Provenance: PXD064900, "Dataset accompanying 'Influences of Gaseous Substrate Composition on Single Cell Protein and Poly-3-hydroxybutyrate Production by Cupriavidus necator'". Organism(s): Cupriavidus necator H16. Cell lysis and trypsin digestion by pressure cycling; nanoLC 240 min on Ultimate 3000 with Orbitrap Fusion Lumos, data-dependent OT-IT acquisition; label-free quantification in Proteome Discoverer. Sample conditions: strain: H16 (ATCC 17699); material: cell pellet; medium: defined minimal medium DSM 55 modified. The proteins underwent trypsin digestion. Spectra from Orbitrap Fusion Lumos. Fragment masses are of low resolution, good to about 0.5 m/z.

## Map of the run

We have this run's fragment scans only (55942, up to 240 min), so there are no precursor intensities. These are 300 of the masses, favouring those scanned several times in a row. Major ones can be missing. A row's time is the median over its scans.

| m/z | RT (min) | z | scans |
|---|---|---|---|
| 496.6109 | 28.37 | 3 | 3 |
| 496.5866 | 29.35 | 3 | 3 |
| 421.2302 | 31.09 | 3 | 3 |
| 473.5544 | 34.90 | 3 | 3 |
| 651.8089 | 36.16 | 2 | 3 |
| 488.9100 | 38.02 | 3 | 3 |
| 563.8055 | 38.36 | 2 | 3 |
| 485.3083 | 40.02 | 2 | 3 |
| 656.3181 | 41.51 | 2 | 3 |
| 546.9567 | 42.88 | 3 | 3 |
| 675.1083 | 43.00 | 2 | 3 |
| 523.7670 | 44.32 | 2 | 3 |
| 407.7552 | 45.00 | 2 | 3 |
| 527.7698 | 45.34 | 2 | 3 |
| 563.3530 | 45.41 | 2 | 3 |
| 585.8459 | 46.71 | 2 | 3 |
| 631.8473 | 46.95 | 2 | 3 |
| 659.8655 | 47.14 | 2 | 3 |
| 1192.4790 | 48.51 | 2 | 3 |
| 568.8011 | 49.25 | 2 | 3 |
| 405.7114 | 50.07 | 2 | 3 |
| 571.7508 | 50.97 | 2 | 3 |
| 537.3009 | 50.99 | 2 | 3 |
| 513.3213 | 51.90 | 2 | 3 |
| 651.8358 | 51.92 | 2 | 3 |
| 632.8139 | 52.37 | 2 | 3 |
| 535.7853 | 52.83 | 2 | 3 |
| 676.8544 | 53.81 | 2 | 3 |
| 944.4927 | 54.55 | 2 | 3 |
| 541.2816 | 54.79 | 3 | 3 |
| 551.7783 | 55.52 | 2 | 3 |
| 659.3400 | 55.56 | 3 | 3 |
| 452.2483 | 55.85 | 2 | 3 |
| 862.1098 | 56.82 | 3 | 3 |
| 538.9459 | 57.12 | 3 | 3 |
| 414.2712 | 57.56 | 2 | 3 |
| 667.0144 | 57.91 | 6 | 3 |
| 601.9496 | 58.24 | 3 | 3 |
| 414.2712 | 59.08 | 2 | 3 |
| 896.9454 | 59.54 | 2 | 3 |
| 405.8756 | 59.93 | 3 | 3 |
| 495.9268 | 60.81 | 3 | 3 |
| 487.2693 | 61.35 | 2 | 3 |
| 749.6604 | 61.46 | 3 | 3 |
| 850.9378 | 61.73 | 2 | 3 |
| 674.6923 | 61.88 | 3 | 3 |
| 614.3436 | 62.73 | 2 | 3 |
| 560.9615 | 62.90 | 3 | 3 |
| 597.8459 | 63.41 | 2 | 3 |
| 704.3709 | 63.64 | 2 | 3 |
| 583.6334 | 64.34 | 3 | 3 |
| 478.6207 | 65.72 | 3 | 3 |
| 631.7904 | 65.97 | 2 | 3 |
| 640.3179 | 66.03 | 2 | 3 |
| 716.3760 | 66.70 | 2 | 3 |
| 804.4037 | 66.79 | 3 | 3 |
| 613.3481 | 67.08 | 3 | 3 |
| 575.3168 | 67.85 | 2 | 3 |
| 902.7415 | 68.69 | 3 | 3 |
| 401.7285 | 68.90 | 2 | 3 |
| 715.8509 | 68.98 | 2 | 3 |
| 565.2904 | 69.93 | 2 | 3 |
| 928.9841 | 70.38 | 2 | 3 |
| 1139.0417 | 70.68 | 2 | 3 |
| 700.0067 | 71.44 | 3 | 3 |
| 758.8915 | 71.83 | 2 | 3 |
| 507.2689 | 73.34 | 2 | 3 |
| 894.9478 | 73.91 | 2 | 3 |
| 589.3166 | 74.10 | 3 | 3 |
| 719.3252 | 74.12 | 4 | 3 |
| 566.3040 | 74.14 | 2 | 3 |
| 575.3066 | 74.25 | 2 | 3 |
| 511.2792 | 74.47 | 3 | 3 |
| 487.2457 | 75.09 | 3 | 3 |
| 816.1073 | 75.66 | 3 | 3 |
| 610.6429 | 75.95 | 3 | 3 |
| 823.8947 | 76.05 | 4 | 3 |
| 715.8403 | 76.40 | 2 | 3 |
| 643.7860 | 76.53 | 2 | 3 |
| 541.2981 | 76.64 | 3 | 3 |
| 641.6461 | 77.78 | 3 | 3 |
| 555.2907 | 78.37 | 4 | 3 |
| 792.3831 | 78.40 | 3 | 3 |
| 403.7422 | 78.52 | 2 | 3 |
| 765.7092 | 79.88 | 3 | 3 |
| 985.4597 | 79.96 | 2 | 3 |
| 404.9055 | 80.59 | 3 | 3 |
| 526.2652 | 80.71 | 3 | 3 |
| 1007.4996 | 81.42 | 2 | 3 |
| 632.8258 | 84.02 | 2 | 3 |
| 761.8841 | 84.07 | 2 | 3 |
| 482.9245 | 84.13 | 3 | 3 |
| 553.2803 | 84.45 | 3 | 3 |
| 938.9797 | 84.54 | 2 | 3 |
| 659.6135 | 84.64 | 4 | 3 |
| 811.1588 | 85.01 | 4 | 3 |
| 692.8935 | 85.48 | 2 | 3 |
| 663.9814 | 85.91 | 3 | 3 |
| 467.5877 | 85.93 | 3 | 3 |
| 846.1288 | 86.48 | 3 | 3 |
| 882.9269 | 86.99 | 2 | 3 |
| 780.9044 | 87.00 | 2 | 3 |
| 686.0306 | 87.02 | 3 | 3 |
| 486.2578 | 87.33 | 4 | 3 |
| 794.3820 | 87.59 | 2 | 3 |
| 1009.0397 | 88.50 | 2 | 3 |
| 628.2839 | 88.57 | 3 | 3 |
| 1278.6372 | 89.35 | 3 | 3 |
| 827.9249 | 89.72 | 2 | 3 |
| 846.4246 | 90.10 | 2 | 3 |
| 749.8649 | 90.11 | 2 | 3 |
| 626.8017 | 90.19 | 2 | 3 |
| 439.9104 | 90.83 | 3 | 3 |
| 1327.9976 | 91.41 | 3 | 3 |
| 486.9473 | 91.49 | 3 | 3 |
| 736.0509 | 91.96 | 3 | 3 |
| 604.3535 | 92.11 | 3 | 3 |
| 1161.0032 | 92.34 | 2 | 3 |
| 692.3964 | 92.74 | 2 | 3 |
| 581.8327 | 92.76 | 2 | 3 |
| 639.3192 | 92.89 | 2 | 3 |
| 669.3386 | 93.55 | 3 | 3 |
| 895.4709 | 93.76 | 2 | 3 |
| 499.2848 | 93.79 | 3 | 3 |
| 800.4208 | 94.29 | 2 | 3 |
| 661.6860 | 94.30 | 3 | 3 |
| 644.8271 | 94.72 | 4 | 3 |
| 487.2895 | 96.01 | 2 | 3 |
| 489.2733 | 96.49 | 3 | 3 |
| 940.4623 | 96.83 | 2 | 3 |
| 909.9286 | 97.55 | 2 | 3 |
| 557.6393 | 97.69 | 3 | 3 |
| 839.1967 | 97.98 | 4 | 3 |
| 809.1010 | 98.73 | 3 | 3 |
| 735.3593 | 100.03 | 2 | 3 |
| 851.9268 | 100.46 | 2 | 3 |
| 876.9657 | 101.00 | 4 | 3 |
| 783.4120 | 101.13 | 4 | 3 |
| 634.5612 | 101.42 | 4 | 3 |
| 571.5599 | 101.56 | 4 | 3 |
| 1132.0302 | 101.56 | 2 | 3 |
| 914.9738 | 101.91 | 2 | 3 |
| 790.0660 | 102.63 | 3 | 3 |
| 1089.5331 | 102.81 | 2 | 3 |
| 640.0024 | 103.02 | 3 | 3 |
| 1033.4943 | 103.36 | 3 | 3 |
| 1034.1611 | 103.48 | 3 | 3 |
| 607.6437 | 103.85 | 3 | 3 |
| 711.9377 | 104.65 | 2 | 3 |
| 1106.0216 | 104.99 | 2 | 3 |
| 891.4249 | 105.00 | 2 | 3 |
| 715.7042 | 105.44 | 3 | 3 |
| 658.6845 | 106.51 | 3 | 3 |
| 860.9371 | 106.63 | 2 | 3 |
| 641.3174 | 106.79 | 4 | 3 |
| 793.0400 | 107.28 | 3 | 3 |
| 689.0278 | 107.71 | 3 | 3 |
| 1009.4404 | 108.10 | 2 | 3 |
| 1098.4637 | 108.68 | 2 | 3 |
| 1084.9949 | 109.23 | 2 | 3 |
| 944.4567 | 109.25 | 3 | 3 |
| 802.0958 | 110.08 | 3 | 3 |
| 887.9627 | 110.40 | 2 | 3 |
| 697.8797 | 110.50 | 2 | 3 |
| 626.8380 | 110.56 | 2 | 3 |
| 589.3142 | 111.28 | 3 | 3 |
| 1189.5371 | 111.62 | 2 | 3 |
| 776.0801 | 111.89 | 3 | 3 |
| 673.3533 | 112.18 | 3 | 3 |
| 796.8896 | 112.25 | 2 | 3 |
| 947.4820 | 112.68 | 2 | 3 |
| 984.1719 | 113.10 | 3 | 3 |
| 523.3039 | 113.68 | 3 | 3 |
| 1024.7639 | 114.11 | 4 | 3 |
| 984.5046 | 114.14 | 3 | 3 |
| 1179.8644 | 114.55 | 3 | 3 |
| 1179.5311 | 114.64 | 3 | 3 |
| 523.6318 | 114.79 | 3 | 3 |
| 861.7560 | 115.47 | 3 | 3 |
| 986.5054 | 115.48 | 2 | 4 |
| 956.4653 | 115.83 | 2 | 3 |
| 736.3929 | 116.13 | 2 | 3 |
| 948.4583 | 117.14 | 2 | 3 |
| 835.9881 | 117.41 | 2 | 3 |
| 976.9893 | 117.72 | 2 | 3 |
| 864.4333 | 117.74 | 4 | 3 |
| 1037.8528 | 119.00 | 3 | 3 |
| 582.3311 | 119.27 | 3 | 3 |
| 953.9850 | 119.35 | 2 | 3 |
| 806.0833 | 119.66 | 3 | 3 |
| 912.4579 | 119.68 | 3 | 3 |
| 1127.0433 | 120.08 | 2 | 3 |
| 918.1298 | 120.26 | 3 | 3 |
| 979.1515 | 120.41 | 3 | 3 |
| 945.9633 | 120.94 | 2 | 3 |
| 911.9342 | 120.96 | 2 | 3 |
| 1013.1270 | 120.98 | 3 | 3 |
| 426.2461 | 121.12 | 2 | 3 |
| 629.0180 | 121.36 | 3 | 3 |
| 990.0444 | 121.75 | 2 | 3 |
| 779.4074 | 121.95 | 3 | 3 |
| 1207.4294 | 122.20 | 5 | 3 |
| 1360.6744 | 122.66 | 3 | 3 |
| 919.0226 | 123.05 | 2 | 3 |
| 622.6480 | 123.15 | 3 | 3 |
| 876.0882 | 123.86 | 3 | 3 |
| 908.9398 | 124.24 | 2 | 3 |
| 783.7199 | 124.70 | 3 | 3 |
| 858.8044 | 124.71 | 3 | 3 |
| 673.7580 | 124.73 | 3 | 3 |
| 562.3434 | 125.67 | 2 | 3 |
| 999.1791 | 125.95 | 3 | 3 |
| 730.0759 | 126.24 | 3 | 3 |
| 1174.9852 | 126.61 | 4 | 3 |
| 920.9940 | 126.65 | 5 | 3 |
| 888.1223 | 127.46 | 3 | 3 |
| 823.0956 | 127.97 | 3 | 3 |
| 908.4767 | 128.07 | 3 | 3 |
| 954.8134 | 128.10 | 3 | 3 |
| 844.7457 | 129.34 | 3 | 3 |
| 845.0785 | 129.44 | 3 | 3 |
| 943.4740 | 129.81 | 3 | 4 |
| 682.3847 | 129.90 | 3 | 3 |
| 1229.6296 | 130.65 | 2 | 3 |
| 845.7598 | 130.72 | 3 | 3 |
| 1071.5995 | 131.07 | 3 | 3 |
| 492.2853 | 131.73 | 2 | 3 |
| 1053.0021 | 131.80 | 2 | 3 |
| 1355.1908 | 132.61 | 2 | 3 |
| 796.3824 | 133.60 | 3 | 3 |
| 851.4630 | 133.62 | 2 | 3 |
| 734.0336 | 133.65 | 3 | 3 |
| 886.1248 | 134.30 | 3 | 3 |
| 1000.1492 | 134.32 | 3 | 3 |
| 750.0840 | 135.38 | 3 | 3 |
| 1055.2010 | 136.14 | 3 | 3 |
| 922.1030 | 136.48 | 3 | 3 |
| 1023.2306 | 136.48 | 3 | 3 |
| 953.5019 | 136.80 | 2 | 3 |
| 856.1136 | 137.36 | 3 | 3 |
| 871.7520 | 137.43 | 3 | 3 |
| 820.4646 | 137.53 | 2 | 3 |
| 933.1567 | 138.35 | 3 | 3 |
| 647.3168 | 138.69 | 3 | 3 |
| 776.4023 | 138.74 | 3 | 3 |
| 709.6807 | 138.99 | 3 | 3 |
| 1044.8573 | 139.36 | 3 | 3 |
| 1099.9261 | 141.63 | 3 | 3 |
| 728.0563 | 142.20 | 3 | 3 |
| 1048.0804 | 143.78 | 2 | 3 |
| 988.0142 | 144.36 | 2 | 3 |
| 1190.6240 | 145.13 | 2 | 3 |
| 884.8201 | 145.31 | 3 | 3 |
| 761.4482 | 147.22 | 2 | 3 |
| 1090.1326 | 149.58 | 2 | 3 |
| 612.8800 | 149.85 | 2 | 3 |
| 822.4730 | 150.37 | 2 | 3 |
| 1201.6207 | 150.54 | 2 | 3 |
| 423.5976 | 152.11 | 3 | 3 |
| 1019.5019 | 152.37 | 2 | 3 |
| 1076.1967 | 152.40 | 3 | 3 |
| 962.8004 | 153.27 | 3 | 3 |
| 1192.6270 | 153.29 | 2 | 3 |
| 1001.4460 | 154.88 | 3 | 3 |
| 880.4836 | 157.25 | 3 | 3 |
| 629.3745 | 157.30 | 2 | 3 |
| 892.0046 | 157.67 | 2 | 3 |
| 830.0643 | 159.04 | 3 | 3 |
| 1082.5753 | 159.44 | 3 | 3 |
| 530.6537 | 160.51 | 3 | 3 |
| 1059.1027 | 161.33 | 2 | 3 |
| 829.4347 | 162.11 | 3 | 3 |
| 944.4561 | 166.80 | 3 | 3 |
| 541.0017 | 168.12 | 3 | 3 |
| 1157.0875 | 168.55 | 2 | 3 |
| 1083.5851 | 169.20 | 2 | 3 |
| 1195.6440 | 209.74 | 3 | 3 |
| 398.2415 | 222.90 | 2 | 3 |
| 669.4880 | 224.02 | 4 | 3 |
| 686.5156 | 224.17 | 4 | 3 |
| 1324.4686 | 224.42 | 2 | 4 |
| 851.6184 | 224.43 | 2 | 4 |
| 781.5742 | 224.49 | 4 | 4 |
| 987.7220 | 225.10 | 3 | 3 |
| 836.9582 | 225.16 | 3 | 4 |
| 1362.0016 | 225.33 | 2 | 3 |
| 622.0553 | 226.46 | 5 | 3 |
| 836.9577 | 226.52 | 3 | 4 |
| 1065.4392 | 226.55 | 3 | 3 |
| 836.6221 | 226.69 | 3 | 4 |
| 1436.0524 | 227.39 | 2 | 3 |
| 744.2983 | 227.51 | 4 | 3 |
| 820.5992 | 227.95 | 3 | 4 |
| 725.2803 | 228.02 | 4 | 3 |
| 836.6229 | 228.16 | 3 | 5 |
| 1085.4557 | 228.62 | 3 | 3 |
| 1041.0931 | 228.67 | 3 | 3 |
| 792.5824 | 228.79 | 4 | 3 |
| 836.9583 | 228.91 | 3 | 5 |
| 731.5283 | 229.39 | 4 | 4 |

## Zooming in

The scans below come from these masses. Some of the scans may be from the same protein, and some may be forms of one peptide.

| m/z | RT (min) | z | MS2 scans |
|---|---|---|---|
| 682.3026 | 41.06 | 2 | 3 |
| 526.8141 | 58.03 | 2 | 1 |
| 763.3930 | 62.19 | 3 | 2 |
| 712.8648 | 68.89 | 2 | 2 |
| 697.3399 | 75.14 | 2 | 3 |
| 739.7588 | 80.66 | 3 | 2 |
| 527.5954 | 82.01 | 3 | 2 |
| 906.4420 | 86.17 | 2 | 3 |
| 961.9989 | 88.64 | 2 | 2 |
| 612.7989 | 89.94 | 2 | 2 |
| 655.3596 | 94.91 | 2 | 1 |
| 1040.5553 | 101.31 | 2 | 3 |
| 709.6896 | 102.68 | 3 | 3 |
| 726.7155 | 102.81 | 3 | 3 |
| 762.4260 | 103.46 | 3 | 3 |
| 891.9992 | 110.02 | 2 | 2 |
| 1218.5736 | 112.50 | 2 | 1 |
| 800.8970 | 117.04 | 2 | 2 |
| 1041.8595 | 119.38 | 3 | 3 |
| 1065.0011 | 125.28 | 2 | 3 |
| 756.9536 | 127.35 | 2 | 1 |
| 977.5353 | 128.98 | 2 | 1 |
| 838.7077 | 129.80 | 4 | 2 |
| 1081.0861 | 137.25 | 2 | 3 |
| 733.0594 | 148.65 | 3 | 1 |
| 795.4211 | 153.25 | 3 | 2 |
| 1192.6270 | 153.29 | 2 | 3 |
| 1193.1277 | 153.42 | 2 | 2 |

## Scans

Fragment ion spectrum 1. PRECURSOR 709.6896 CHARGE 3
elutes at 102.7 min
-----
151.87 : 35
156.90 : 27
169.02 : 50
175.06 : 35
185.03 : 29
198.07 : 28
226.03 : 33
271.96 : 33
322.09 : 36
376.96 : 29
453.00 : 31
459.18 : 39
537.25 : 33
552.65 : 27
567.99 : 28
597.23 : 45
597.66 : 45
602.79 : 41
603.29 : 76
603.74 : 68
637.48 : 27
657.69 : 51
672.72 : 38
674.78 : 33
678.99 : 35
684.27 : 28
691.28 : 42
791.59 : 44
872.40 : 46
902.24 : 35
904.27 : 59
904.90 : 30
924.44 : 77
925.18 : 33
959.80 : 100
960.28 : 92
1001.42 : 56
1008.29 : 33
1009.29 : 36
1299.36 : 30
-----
What each peak is: no ion series assigned
Match: no peptide assigned

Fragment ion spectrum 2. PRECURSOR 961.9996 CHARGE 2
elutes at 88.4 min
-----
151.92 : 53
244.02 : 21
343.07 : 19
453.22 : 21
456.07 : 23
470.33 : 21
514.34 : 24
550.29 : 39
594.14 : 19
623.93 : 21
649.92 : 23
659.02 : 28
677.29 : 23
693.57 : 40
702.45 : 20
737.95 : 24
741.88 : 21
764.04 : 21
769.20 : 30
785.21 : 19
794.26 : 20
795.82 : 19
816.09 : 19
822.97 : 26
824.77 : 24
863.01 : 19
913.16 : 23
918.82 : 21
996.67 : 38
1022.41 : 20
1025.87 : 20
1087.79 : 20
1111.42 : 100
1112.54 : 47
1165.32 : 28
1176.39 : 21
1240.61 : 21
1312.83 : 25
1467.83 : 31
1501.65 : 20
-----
What each peak is:
1111.42 y(10)
1240.61 y(11)
1467.83 y(14)
343.07 b(3)
456.07 b(4)
785.21 y(7)-NH3
594.14 b(6)-H2O
794.26 b(8)-H2O
1112.54 y(10) isotope
Match: VNELGVAEPVIQQQGADR
Reliability: weak, 60%
Next best: n/a

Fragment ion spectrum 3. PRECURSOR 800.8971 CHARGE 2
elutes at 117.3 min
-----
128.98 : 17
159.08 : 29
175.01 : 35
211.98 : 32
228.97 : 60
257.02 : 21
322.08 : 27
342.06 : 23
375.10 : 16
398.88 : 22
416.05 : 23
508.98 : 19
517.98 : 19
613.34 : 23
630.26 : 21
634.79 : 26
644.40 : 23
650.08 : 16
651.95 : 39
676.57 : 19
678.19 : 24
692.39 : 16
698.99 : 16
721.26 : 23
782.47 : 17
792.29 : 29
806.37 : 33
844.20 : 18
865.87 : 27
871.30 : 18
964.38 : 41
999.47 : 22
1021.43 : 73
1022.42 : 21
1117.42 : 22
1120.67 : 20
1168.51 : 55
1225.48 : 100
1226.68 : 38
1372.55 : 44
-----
What each peak is:
175.01 y(1)
322.08 y(2)
692.39 y(6)
806.37 y(7)
964.38 y(9)
1021.43 y(10)
1168.51 y(11)
1225.48 y(12)
613.34 y(12) 2+
1372.55 y(13)
228.97 b(2)
211.98 b(2)-NH3
416.05 b(4)-NH3
1022.42 y(10) isotope
Match: NNFGFGGTNGTLVFR
Reliability: very strong, 99%
Next best: n/a

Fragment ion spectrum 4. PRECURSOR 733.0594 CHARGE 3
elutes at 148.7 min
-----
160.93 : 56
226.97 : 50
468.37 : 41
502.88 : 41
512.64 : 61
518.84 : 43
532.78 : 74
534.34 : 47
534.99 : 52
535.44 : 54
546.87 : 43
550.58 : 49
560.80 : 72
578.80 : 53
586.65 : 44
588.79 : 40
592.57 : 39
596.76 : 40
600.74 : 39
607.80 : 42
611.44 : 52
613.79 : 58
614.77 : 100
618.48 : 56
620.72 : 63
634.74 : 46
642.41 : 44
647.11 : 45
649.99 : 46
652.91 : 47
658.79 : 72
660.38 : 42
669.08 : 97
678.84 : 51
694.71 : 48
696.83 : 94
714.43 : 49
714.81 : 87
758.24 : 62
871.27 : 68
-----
What each peak is: no ion series assigned
Match: no reliable match

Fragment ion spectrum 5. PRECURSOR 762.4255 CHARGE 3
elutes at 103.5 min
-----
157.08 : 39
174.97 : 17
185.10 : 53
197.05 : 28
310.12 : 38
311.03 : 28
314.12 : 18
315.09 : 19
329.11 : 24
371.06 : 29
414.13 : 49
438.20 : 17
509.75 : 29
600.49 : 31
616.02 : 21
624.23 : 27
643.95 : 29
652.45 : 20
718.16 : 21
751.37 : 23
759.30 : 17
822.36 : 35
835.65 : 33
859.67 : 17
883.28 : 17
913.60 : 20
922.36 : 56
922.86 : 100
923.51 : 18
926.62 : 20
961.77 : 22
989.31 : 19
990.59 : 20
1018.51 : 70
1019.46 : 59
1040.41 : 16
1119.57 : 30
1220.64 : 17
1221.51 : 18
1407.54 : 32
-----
What each peak is:
174.97 y(1)
652.45 y(5)
822.36 y(7)
1018.51 y(9)
509.75 y(9) 2+
1119.57 y(10)
1220.64 y(11)
922.86 y(17) 2+
185.10 b(2)
314.12 b(3)
371.06 b(4)
913.60 y(17)-H2O 2+
157.08 a(2)
414.13 a(5)
751.37 y(6) or b(8)
Match: ALEGAPVLQGETTPVAVQHIVR
Reliability: very strong, 99%
Next best: n/a

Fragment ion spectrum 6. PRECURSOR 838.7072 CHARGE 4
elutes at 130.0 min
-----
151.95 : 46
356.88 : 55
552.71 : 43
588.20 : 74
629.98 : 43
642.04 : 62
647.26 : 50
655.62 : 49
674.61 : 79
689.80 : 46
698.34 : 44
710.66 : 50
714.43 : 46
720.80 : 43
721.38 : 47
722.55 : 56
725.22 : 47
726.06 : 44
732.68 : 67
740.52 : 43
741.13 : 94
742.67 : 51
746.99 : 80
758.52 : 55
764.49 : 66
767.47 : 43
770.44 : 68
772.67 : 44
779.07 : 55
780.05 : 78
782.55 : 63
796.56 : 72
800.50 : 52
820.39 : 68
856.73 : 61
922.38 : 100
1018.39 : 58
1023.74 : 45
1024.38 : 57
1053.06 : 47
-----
What each peak is: no ion series assigned
Match: no confident match

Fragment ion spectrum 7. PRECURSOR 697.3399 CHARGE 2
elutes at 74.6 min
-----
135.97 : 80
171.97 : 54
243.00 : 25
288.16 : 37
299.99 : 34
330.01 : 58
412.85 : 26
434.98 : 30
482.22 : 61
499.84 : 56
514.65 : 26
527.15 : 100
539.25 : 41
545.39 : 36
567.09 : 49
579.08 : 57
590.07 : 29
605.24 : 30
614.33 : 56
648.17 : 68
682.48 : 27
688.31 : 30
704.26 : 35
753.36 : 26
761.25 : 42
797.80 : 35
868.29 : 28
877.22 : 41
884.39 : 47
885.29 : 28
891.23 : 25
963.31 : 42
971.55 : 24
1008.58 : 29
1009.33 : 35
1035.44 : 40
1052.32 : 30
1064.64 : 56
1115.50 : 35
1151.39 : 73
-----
What each peak is:
288.16 y(2)
527.15 y(5)
614.33 y(6)
761.25 y(7)
963.31 y(9)
482.22 y(9) 2+
1064.64 y(10)
1151.39 y(11)
171.97 b(2)
243.00 b(3)
330.01 b(4)
1035.44 b(11)
412.85 b(5)-H2O
688.31 parent-H2O 2+
Match: GNASTSDFSPAALR
Reliability: very strong, 99%
Next best: n/a

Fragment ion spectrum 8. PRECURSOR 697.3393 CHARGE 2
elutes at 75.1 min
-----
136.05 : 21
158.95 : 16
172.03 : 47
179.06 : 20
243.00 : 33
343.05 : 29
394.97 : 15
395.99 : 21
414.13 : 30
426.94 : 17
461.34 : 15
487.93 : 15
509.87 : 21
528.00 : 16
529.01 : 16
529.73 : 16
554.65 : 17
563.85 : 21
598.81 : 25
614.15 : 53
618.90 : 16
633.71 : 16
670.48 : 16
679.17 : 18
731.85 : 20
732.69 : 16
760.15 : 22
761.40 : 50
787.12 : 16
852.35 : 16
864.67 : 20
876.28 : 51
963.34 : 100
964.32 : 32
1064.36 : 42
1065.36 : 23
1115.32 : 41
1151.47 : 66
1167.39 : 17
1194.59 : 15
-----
The same precursor as scan 7. The peaks in common include scan 7's b(2), b(3), y(6), y(7), y(9), y(10) and y(11).
What each peak is:
614.15 y(6)
761.40 y(7)
876.28 y(8)
963.34 y(9)
1064.36 y(10)
1151.47 y(11)
172.03 b(2)
243.00 b(3)
414.13 b(5)-NH3
1065.36 y(10) isotope
Match: GNASTSDFSPAALR
Reliability: very strong, 99%
Next best: n/a

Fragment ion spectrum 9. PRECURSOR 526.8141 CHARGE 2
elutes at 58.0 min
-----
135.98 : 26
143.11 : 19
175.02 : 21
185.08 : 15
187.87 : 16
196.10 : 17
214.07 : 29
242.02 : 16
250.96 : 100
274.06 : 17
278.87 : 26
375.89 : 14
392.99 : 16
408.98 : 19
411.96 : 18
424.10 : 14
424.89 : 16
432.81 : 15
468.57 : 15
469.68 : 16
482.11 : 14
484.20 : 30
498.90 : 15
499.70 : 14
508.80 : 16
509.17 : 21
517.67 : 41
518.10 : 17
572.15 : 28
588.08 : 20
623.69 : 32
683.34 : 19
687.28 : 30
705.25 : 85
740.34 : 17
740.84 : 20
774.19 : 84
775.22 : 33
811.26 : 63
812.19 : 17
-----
What each peak is:
175.02 y(1)
274.06 y(2)
484.20 y(4)
683.34 y(6)
740.34 y(7)
811.26 y(8)
242.02 b(2)
424.10 b(5)-NH3
214.07 a(2)
517.67 parent-H2O 2+
812.19 y(8) isotope
Match: QLAGAQPLVR
Reliability: very strong, 99%
Next best: n/a

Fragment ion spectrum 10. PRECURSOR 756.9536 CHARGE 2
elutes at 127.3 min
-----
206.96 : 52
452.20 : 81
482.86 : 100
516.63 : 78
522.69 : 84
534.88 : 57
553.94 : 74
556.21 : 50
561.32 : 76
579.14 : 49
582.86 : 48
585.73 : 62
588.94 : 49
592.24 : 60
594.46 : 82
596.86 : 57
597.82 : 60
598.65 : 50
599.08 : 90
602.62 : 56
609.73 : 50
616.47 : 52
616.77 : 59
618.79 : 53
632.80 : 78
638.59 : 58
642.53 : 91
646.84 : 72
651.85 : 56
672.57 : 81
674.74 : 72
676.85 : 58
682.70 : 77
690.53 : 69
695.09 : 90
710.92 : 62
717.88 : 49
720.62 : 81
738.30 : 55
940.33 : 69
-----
What each peak is: no ion series assigned
Match: no confident match

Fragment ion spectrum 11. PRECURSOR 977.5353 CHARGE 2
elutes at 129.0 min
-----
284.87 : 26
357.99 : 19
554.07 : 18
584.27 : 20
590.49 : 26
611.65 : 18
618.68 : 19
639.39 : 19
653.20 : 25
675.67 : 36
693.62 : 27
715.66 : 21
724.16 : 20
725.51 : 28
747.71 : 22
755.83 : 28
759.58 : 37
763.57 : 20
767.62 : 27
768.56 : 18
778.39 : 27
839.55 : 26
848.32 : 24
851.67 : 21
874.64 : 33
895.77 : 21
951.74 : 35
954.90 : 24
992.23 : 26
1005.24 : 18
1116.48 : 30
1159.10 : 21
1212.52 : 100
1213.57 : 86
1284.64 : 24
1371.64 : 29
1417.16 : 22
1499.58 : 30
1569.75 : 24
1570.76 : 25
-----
What each peak is:
1212.52 y(11)
1569.75 y(16)
584.27 b(7)
839.55 b(10)
653.20 b(8)-H2O
724.16 b(9)-H2O
1213.57 y(11) isotope
1570.76 y(16) isotope
Match: IGLTAGASAPEALAQSIVER
Reliability: weak, 60%
Next best: n/a

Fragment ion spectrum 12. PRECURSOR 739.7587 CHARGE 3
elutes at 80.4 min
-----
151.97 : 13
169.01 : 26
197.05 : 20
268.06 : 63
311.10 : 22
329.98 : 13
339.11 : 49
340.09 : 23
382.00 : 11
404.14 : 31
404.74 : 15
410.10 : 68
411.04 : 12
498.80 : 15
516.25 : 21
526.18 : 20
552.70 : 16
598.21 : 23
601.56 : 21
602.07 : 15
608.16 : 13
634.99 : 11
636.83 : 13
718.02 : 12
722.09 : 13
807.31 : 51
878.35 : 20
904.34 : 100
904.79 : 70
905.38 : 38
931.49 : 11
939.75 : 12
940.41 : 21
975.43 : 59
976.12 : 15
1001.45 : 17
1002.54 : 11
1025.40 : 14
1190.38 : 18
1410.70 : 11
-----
What each peak is:
807.31 y(8)
404.14 y(8) 2+
878.35 y(9)
904.34 y(18) 2+
940.41 y(19) 2+
975.43 y(20) 2+
1025.40 y(21) 2+
169.01 b(2)
268.06 b(3)
339.11 b(4)
410.10 b(5)
634.99 b(13) 2+
1410.70 b(15)
151.97 b(2)-NH3
311.10 a(4)
931.49 y(10)-H2O or y(19)-NH3 2+
411.04 b(5) isotope
Match: APVAAPAPRPLQVAAPPAPAQAR
Reliability: strong, 85%
Next best: APAVAPAPRPLQVAAPPAPAQAR, very weak, 5%

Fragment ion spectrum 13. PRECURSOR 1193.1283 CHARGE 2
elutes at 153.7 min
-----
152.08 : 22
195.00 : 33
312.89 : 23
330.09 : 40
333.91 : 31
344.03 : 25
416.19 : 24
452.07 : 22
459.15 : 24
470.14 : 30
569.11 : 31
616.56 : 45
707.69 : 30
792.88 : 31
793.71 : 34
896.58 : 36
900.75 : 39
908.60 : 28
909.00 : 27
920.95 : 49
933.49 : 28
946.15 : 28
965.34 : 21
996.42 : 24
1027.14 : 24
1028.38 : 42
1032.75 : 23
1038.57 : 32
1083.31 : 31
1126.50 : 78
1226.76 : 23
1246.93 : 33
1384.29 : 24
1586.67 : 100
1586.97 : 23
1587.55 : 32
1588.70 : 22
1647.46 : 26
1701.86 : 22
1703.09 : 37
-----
What each peak is:
416.19 y(4)
1126.50 y(11)
1586.67 y(15)
793.71 y(15) 2+
1701.86 y(16)
1028.38 y(20) 2+
996.42 b(10)
Match: TLNPDAADPTYVVALNLLSGSPR picked at isotope +1
Reliability: strong, 85%
Next best: n/a

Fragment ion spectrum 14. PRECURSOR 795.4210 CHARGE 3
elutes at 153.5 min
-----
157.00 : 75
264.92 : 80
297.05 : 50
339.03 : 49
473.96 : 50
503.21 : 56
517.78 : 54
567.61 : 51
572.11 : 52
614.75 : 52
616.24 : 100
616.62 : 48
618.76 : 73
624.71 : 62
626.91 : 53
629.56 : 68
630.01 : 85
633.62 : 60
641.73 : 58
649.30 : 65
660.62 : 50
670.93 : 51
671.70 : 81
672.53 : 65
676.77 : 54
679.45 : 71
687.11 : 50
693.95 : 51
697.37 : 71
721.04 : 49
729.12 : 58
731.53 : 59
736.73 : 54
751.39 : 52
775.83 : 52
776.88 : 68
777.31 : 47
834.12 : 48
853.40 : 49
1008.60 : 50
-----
What each peak is:
503.21 y(5)
616.24 y(6)
729.12 y(7)
630.01 b(12) 2+
679.45 b(13) 2+
157.00 y(1)-H2O
Match: TLNPDAADPTYVVALNLLSGSPR
Reliability: weak, 60%
Next best: n/a

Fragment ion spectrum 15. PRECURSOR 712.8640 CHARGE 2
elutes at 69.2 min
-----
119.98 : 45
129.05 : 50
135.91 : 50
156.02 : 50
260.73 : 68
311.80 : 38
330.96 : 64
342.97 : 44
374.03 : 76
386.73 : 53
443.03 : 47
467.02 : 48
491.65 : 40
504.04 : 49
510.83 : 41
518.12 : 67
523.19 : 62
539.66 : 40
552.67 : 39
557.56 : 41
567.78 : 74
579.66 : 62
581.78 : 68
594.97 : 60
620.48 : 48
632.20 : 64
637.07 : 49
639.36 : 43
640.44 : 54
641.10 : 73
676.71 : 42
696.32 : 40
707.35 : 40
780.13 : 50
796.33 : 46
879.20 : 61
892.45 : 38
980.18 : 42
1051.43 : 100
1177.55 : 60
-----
What each peak is:
523.19 y(4)
879.20 y(9)
980.18 y(10)
1051.43 y(11)
639.36 y(13) 2+
374.03 b(3)
1177.55 b(12)
129.05 y(1)-H2O
119.98 Imm-F
Match: M[+15.9949]LIATAGGNGFQTK
Reliability: very strong, 99%
Next best: n/a

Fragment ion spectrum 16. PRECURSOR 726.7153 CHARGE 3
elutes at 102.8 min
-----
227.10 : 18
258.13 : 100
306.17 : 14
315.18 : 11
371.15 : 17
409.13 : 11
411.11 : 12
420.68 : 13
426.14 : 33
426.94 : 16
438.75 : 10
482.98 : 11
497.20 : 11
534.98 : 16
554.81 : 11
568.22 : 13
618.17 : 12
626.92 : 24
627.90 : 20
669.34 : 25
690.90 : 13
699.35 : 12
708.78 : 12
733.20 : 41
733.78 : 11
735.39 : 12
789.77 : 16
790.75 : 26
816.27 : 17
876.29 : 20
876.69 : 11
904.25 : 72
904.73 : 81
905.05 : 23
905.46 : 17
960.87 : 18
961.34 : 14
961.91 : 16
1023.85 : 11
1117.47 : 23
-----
What each peak is:
426.14 y(4)
497.20 y(5)
568.22 y(6)
669.34 y(7)
816.27 y(8)
1117.47 y(11)
733.20 y(14) 2+
789.77 y(15) 2+
904.73 y(18) 2+
960.87 y(19) 2+
258.13 b(3)
371.15 b(4)
409.13 y(4)-NH3 or y(8) 2+
Match: SGLIGGDLPNHTTVFTAAPGPR
Reliability: very strong, 99%
Next best: n/a

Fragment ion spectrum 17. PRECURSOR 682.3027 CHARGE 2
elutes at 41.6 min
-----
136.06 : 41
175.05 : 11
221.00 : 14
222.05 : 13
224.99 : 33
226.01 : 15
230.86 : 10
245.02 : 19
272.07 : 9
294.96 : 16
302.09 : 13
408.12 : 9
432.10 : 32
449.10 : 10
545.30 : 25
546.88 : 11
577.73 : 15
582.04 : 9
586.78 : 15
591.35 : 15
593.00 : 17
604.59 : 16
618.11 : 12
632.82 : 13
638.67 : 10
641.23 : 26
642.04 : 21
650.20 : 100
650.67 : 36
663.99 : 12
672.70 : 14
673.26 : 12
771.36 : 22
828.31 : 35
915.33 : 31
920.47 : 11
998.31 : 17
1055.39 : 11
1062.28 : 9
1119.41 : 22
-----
What each peak is:
175.05 y(1)
432.10 y(3)
545.30 y(4)
771.36 y(6)
828.31 y(7)
915.33 y(8)
1062.28 y(9)
1119.41 y(10)
245.02 b(2)
302.09 b(3)
449.10 b(4)
593.00 b(6)
673.26 parent-H2O 2+
Match: M[+15.9949]PGM[+15.9949]SGPELQER
Reliability: very strong, 99%
Next best: n/a

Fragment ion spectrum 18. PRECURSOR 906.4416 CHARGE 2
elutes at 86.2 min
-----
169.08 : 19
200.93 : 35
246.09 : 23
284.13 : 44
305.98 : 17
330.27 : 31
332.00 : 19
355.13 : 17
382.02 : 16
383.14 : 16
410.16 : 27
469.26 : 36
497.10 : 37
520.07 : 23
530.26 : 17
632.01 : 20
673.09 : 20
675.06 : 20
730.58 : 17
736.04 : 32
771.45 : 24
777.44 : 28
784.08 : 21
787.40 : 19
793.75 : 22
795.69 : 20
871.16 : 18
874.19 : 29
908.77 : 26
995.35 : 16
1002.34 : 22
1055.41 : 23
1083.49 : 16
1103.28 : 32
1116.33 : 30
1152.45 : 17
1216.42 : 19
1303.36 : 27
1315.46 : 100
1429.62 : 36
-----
What each peak is:
246.09 y(2)
1002.34 y(9)
1103.28 y(10)
1315.46 y(12)
1429.62 y(13)
284.13 b(3)
383.14 b(4)
497.10 b(5)
355.13 a(4)
469.26 a(5)
Match: SPVVNPDTGDENLIDAR
Reliability: strong, 90%
Next best: n/a

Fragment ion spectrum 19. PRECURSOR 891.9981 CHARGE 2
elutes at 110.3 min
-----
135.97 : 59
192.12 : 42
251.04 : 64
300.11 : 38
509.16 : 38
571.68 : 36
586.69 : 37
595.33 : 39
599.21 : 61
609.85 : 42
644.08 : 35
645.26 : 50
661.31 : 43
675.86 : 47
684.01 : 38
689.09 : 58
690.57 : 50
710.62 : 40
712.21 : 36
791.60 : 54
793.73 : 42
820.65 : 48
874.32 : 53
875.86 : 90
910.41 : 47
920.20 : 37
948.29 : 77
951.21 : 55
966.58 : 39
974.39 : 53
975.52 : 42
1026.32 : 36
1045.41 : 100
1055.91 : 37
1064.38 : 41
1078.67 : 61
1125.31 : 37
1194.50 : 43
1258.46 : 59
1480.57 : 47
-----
What each peak is:
974.39 y(10)
1045.41 y(11)
1258.46 y(14)
1480.57 b(16)
Match: LLQAVGVGAPGLM[+15.9949]LSGAGR
Reliability: strong, 90%
Next best: n/a

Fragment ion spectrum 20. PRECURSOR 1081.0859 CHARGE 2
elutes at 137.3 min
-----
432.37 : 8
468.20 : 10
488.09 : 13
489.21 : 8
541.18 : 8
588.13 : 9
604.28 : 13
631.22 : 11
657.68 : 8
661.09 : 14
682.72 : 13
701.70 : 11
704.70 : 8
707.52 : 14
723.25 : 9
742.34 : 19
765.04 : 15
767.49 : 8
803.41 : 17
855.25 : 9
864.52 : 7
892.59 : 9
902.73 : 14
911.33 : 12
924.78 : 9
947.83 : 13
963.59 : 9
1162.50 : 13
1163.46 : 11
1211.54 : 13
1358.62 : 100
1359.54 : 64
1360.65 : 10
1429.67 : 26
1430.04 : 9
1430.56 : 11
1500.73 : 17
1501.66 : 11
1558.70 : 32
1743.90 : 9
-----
What each peak is:
488.09 y(4)
1162.50 y(10)
631.22 y(11) 2+
1358.62 y(12)
1429.67 y(13)
1500.73 y(14)
604.28 b(6)
661.09 b(7)
803.41 b(9)
1163.46 y(10) isotope
1359.54 y(12) isotope
1501.66 y(14) isotope
Match: FAVTNAGAAPVSPTLYLELAR
Reliability: strong, 90%
Next best: n/a

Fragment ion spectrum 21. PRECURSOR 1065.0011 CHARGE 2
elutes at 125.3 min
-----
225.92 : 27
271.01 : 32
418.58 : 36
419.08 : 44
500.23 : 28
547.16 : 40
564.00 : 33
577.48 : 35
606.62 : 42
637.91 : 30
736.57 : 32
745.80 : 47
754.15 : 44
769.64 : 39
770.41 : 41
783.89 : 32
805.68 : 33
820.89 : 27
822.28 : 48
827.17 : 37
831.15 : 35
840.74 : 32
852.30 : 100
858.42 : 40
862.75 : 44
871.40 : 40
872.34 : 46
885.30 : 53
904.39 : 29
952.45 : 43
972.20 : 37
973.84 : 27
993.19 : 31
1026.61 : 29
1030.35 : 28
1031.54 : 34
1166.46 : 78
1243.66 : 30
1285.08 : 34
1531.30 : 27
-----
What each peak is:
547.16 y(5)
852.30 y(8)
637.91 y(12)-H2O 2+
500.23 b(5)-H2O
Match: EVAFAM[+15.9949]DGNNIVGTFTEAAR
Reliability: weak, 60%
Next best: n/a

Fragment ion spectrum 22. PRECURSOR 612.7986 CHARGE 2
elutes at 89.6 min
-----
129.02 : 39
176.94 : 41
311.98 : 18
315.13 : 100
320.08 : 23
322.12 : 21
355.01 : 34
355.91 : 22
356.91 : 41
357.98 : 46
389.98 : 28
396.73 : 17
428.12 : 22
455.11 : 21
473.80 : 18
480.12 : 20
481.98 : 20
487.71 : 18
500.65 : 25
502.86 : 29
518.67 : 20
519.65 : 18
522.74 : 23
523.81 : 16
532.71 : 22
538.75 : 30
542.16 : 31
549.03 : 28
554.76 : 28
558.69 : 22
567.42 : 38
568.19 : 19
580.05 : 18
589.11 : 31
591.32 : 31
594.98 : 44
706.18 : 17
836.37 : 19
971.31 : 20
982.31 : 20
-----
What each peak is:
315.13 y(3)
428.12 y(4)
591.32 y(5)
706.18 y(6)
389.98 b(4)
129.02 y(1)-H2O
176.94 a(2)
Match: GFNAEDYIPAK
Reliability: very strong, 99%
Next best: n/a

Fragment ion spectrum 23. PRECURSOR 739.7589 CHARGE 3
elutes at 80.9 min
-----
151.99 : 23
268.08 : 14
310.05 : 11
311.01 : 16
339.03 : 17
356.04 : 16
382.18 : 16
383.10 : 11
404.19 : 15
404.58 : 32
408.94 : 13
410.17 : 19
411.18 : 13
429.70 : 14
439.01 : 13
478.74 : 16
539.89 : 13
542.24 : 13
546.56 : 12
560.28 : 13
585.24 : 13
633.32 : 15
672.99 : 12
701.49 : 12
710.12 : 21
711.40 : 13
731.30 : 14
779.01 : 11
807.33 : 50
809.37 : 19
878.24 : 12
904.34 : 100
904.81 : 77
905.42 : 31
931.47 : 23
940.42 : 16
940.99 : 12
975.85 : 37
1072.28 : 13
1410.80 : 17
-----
The same precursor as scan 12. Shared peaks include that scan's b(4), b(5), b(15), y(8), y(8) 2+, y(18) 2+, y(19) 2+ and y(20) 2+.
What each peak is:
542.24 y(5)
807.33 y(8)
404.58 y(8) 2+
904.34 y(18) 2+
940.42 y(19) 2+
975.85 y(20) 2+
268.08 b(3)
339.03 b(4)
410.17 b(5)
585.24 b(12) 2+
1410.80 b(15)
151.99 b(2)-NH3
560.28 b(7)-H2O
382.18 a(5)
356.04 y(3)-H2O or y(7) 2+
Match: APVAAPAPRPLQVAAPPAPAQAR
Reliability: strong, 90%
Next best: n/a

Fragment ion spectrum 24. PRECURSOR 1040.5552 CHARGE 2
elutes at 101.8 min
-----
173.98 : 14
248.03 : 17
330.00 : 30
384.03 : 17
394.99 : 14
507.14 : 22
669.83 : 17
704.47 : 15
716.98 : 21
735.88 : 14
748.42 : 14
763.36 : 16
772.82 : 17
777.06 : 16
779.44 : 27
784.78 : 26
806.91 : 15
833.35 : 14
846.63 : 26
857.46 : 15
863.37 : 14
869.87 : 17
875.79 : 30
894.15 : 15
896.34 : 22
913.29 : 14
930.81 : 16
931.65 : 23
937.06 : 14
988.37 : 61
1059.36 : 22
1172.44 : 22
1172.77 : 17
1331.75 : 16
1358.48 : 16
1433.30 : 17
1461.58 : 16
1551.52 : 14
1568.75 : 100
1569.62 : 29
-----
What each peak is:
763.36 y(7)
988.37 y(10)
1059.36 y(11)
1172.44 y(12)
1358.48 y(14)
1568.75 y(16)
784.78 y(16) 2+
913.29 y(18) 2+
384.03 b(4)
779.44 b(8)
704.47 b(7)-H2O
1569.62 y(16) isotope
Match: VGVQQPLGELAPGATVTTDAR
Reliability: strong, 90%
Next best: n/a

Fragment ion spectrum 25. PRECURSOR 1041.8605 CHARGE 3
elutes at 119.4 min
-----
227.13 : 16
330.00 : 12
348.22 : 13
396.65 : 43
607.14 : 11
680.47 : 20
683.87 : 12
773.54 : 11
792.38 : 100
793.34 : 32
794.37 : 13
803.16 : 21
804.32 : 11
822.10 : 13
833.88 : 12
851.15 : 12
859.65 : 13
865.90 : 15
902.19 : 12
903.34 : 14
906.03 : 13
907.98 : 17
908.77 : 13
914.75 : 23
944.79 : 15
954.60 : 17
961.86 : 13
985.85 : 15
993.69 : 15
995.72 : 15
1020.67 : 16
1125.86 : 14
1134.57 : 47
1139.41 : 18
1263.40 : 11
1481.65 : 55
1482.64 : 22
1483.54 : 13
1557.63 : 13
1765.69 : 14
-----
What each peak is:
348.22 y(7) 2+
792.38 y(8)
396.65 y(8) 2+
1139.41 y(11)
773.54 y(15) 2+
822.10 y(16) 2+
995.72 y(19) 2+
227.13 b(2)
680.47 b(6)
1134.57 b(10)
1481.65 b(13)
833.88 b(15) 2+
1263.40 b(23) 2+
903.34 y(9)-H2O
793.34 y(8) isotope
1482.64 b(13) isotope
Match: LLLALRNPQDEAM[+15.9949]PSDGM[+15.9949]FAEPPPALAAR
Reliability: strong, 90%
Next best: n/a

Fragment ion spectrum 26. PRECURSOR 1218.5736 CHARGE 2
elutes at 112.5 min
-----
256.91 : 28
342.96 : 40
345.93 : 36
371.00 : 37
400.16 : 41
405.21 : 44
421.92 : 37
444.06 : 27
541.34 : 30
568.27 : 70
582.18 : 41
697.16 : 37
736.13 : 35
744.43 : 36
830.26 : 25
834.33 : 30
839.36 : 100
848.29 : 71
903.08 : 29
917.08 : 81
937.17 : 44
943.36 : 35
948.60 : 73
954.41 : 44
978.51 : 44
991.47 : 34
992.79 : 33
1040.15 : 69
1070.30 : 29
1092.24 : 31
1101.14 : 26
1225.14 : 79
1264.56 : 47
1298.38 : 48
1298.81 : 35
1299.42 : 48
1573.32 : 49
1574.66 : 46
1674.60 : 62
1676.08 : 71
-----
What each peak is:
943.36 y(9)
1298.38 y(12)
1573.32 y(14)
1674.60 y(15)
Match: M[+15.9949]EQQDITFQPEEPADSLTLAR picked at isotope +1
Reliability: moderate, 75%
Next best: n/a

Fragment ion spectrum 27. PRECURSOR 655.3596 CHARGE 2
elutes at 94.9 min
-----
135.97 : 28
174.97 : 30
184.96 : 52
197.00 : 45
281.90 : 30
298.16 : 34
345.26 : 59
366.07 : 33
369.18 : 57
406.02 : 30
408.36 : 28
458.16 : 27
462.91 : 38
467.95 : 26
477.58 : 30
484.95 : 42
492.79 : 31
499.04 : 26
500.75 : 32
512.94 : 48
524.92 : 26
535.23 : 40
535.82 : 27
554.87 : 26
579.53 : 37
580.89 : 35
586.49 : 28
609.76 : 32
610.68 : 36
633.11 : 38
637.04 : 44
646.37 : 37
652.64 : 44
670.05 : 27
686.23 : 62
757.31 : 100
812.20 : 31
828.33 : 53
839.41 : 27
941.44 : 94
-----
What each peak is:
174.97 y(1)
345.26 y(3)
686.23 y(6)
757.31 y(7)
828.33 y(8)
941.44 y(9)
184.96 b(2)
298.16 b(3)
369.18 b(4)
535.23 b(6)-H2O
646.37 parent-H2O 2+
Match: SPLALAAPEDIGR
Reliability: very strong, 99%
Next best: n/a

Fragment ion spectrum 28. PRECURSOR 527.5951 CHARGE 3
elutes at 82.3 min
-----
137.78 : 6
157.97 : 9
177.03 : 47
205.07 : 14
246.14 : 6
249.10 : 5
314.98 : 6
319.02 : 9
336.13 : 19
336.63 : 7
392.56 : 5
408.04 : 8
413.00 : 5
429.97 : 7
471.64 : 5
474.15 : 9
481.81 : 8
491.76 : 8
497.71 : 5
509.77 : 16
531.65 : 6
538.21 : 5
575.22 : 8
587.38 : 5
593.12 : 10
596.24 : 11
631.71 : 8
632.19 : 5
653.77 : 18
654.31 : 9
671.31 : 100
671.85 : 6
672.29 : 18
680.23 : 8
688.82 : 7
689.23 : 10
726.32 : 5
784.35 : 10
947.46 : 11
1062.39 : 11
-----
Against scan 22, this peptide measures about 356.18 Da heavier. Shifted by that mass: that scan's y(3) to 671.31 (y(6) here), y(4) to 784.35 (y(7) here), y(5) to 947.46 (y(8) here), y(6) to 1062.39 (y(9) here).
What each peak is:
246.14 y(2)
671.31 y(6)
336.13 y(6) 2+
784.35 y(7)
392.56 y(7) 2+
947.46 y(8)
474.15 y(8) 2+
1062.39 y(9)
531.65 y(9) 2+
596.24 y(10) 2+
631.71 y(11) 2+
689.23 y(12) 2+
205.07 b(2)
319.02 b(3)
157.97 y(1)-NH3
654.31 y(6)-NH3
587.38 y(10)-H2O 2+
177.03 a(2)
680.23 y(12)-NH3 2+ or y(12)-H2O 2+
Match: GFNAEDYIPAKEAR
Reliability: very strong, 99%
Next best: n/a

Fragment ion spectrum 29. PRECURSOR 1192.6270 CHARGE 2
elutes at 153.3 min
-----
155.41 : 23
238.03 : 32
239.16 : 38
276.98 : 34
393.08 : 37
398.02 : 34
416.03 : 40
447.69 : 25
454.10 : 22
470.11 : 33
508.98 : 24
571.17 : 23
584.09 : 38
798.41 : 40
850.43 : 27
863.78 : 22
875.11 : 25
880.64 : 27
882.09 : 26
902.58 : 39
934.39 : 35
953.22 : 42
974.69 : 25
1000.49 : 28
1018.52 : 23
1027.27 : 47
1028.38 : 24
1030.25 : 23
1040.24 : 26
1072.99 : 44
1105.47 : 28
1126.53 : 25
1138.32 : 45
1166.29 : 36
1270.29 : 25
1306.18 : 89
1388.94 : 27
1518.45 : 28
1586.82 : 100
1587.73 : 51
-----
What each peak is:
416.03 y(4)
1027.27 y(10)
1126.53 y(11)
1388.94 y(13)
1586.82 y(15)
798.41 b(8)
1028.38 y(10) isotope
1587.73 y(15) isotope
Match: TLNPDAADPTYVVALNLLSGSPR
Reliability: strong, 90%
Next best: n/a

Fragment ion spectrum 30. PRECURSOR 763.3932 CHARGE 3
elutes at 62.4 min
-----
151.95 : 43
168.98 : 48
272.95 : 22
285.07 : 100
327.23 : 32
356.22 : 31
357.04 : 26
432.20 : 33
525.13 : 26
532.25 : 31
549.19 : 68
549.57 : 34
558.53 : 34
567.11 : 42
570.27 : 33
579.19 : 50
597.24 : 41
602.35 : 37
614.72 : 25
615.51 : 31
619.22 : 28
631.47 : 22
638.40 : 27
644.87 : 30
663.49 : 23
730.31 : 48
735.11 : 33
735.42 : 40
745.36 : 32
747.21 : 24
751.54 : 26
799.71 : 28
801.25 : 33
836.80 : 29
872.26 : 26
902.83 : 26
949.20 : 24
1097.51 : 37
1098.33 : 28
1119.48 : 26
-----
What each peak is:
730.31 y(7)
801.25 y(8)
872.26 y(9)
1097.51 y(11)
549.19 y(11) 2+
285.07 b(3)
356.22 b(4)
525.13 b(13) 2+
644.87 b(16) 2+
168.98 b(2)-NH3
735.42 b(18)-H2O 2+
1098.33 y(11) isotope
Match: ANVAPGAAGTAAPAAPQAAAQPTGEK
Reliability: weak, 60%
Next best: n/a

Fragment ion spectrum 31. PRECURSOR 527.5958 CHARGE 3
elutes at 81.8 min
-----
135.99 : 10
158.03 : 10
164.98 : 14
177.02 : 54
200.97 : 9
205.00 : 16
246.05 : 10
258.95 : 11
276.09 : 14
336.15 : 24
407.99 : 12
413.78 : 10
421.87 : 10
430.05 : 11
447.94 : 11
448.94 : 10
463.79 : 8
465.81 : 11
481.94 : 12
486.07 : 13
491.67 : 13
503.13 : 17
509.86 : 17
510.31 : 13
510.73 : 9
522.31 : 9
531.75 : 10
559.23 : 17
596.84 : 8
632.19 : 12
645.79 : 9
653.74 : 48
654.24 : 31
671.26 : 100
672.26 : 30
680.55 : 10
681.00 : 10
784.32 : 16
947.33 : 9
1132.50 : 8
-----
The same precursor as scan 28. Recurring here: that scan's b(2), y(2), y(6), y(6) 2+, y(7), y(8), y(9) 2+ and y(11) 2+.
What each peak is:
246.05 y(2)
503.13 y(4)
671.26 y(6)
336.15 y(6) 2+
784.32 y(7)
947.33 y(8)
531.75 y(9) 2+
632.19 y(11) 2+
205.00 b(2)
158.03 y(1)-NH3
486.07 y(4)-NH3
654.24 y(6)-NH3
177.02 a(2)
135.99 Imm-Y
672.26 y(6) isotope
Match: GFNAEDYIPAKEAR
Reliability: very strong, 98%
Next best: n/a

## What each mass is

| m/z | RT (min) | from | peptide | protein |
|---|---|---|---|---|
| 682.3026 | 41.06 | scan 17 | M[+15.9949]PGM[+15.9949]SGPELQER | Response regulator transcription factor (Q0KBW3) |
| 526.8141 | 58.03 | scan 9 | QLAGAQPLVR | hoxC |
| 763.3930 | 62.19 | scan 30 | ANVAPGAAGTAAPAAPQAAAQPTGEK (uncertain) | yidC, if the peptide is right |
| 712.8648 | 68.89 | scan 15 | M[+15.9949]LIATAGGNGFQTK | parC |
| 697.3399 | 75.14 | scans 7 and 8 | GNASTSDFSPAALR | pmbA |
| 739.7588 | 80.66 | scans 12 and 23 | APVAAPAPRPLQVAAPPAPAQAR | cpaB2 |
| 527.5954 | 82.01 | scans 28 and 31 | GFNAEDYIPAKEAR | fabF |
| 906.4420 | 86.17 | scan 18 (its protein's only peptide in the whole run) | SPVVNPDTGDENLIDAR | phy (rests on one peptide) |
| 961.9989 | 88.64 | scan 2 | VNELGVAEPVIQQQGADR (uncertain) | secD, if the peptide is right |
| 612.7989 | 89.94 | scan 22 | GFNAEDYIPAK | fabF |
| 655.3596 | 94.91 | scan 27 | SPLALAAPEDIGR | pmbA |
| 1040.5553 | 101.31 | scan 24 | VGVQQPLGELAPGATVTTDAR | yidC |
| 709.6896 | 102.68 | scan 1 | no label | - |
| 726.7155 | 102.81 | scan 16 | SGLIGGDLPNHTTVFTAAPGPR | yidC |
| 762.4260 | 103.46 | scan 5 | ALEGAPVLQGETTPVAVQHIVR | hoxC |
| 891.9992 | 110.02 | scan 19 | LLQAVGVGAPGLM[+15.9949]LSGAGR | parC |
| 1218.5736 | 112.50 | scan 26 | M[+15.9949]EQQDITFQPEEPADSLTLAR picked at isotope +1 (uncertain) | parC, if the peptide is right |
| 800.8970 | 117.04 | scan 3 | NNFGFGGTNGTLVFR | fabF |
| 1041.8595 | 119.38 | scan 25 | LLLALRNPQDEAM[+15.9949]PSDGM[+15.9949]FAEPPPALAAR | cpaB2 |
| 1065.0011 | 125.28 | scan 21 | EVAFAM[+15.9949]DGNNIVGTFTEAAR (uncertain) | secD, if the peptide is right |
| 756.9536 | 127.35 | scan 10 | no label | - |
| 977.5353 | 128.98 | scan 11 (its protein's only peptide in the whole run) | IGLTAGASAPEALAQSIVER (uncertain) | ispH, if the peptide is right (rests on one peptide) |
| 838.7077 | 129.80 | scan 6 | no label | - |
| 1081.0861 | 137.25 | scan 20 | FAVTNAGAAPVSPTLYLELAR | yidC |
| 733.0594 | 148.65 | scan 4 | no label | - |
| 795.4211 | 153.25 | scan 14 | TLNPDAADPTYVVALNLLSGSPR (uncertain) | secD, if the peptide is right |
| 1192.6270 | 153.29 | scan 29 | TLNPDAADPTYVVALNLLSGSPR | secD |
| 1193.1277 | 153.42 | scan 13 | TLNPDAADPTYVVALNLLSGSPR picked at isotope +1 | secD |

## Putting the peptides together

- Scans 3, 22, 28 and 31: 3 peptides of 3-oxoacyl-[acyl-carrier-protein] synthase 2 (fabF, Q0K8M3). These scans cover residues 56-69 and 394-408 of its 410 residues.
- Scans 5 and 9: 2 peptides of HupV protein (hoxC, Q79IP6). These scans cover residues 341-350 and 453-474 of its 485 residues.
- Scans 7, 8 and 27: 2 peptides of Metalloprotease PmbA (pmbA, Q0K887). These scans cover residues 78-91 and 213-225 of its 455 residues.
- Scans 12, 23 and 25: 2 peptides of Flp pilus assembly protein CpaB (cpaB2, Q0K4T9). These scans cover residues 216-244 and 279-301 of its 317 residues.
- Scans 15 and 19: 2 peptides of DNA topoisomerase 4 subunit A (parC, Q0K8C4). These scans cover residues 626-639 and 713-731 of its 780 residues. Scan 26 may belong here too.
- Scans 16, 20 and 24: 3 peptides of Membrane protein insertase YidC (yidC, Q0K5C1). These scans cover residues 134-155, 193-213 and 296-316 of its 555 residues. Scan 30 may belong here too.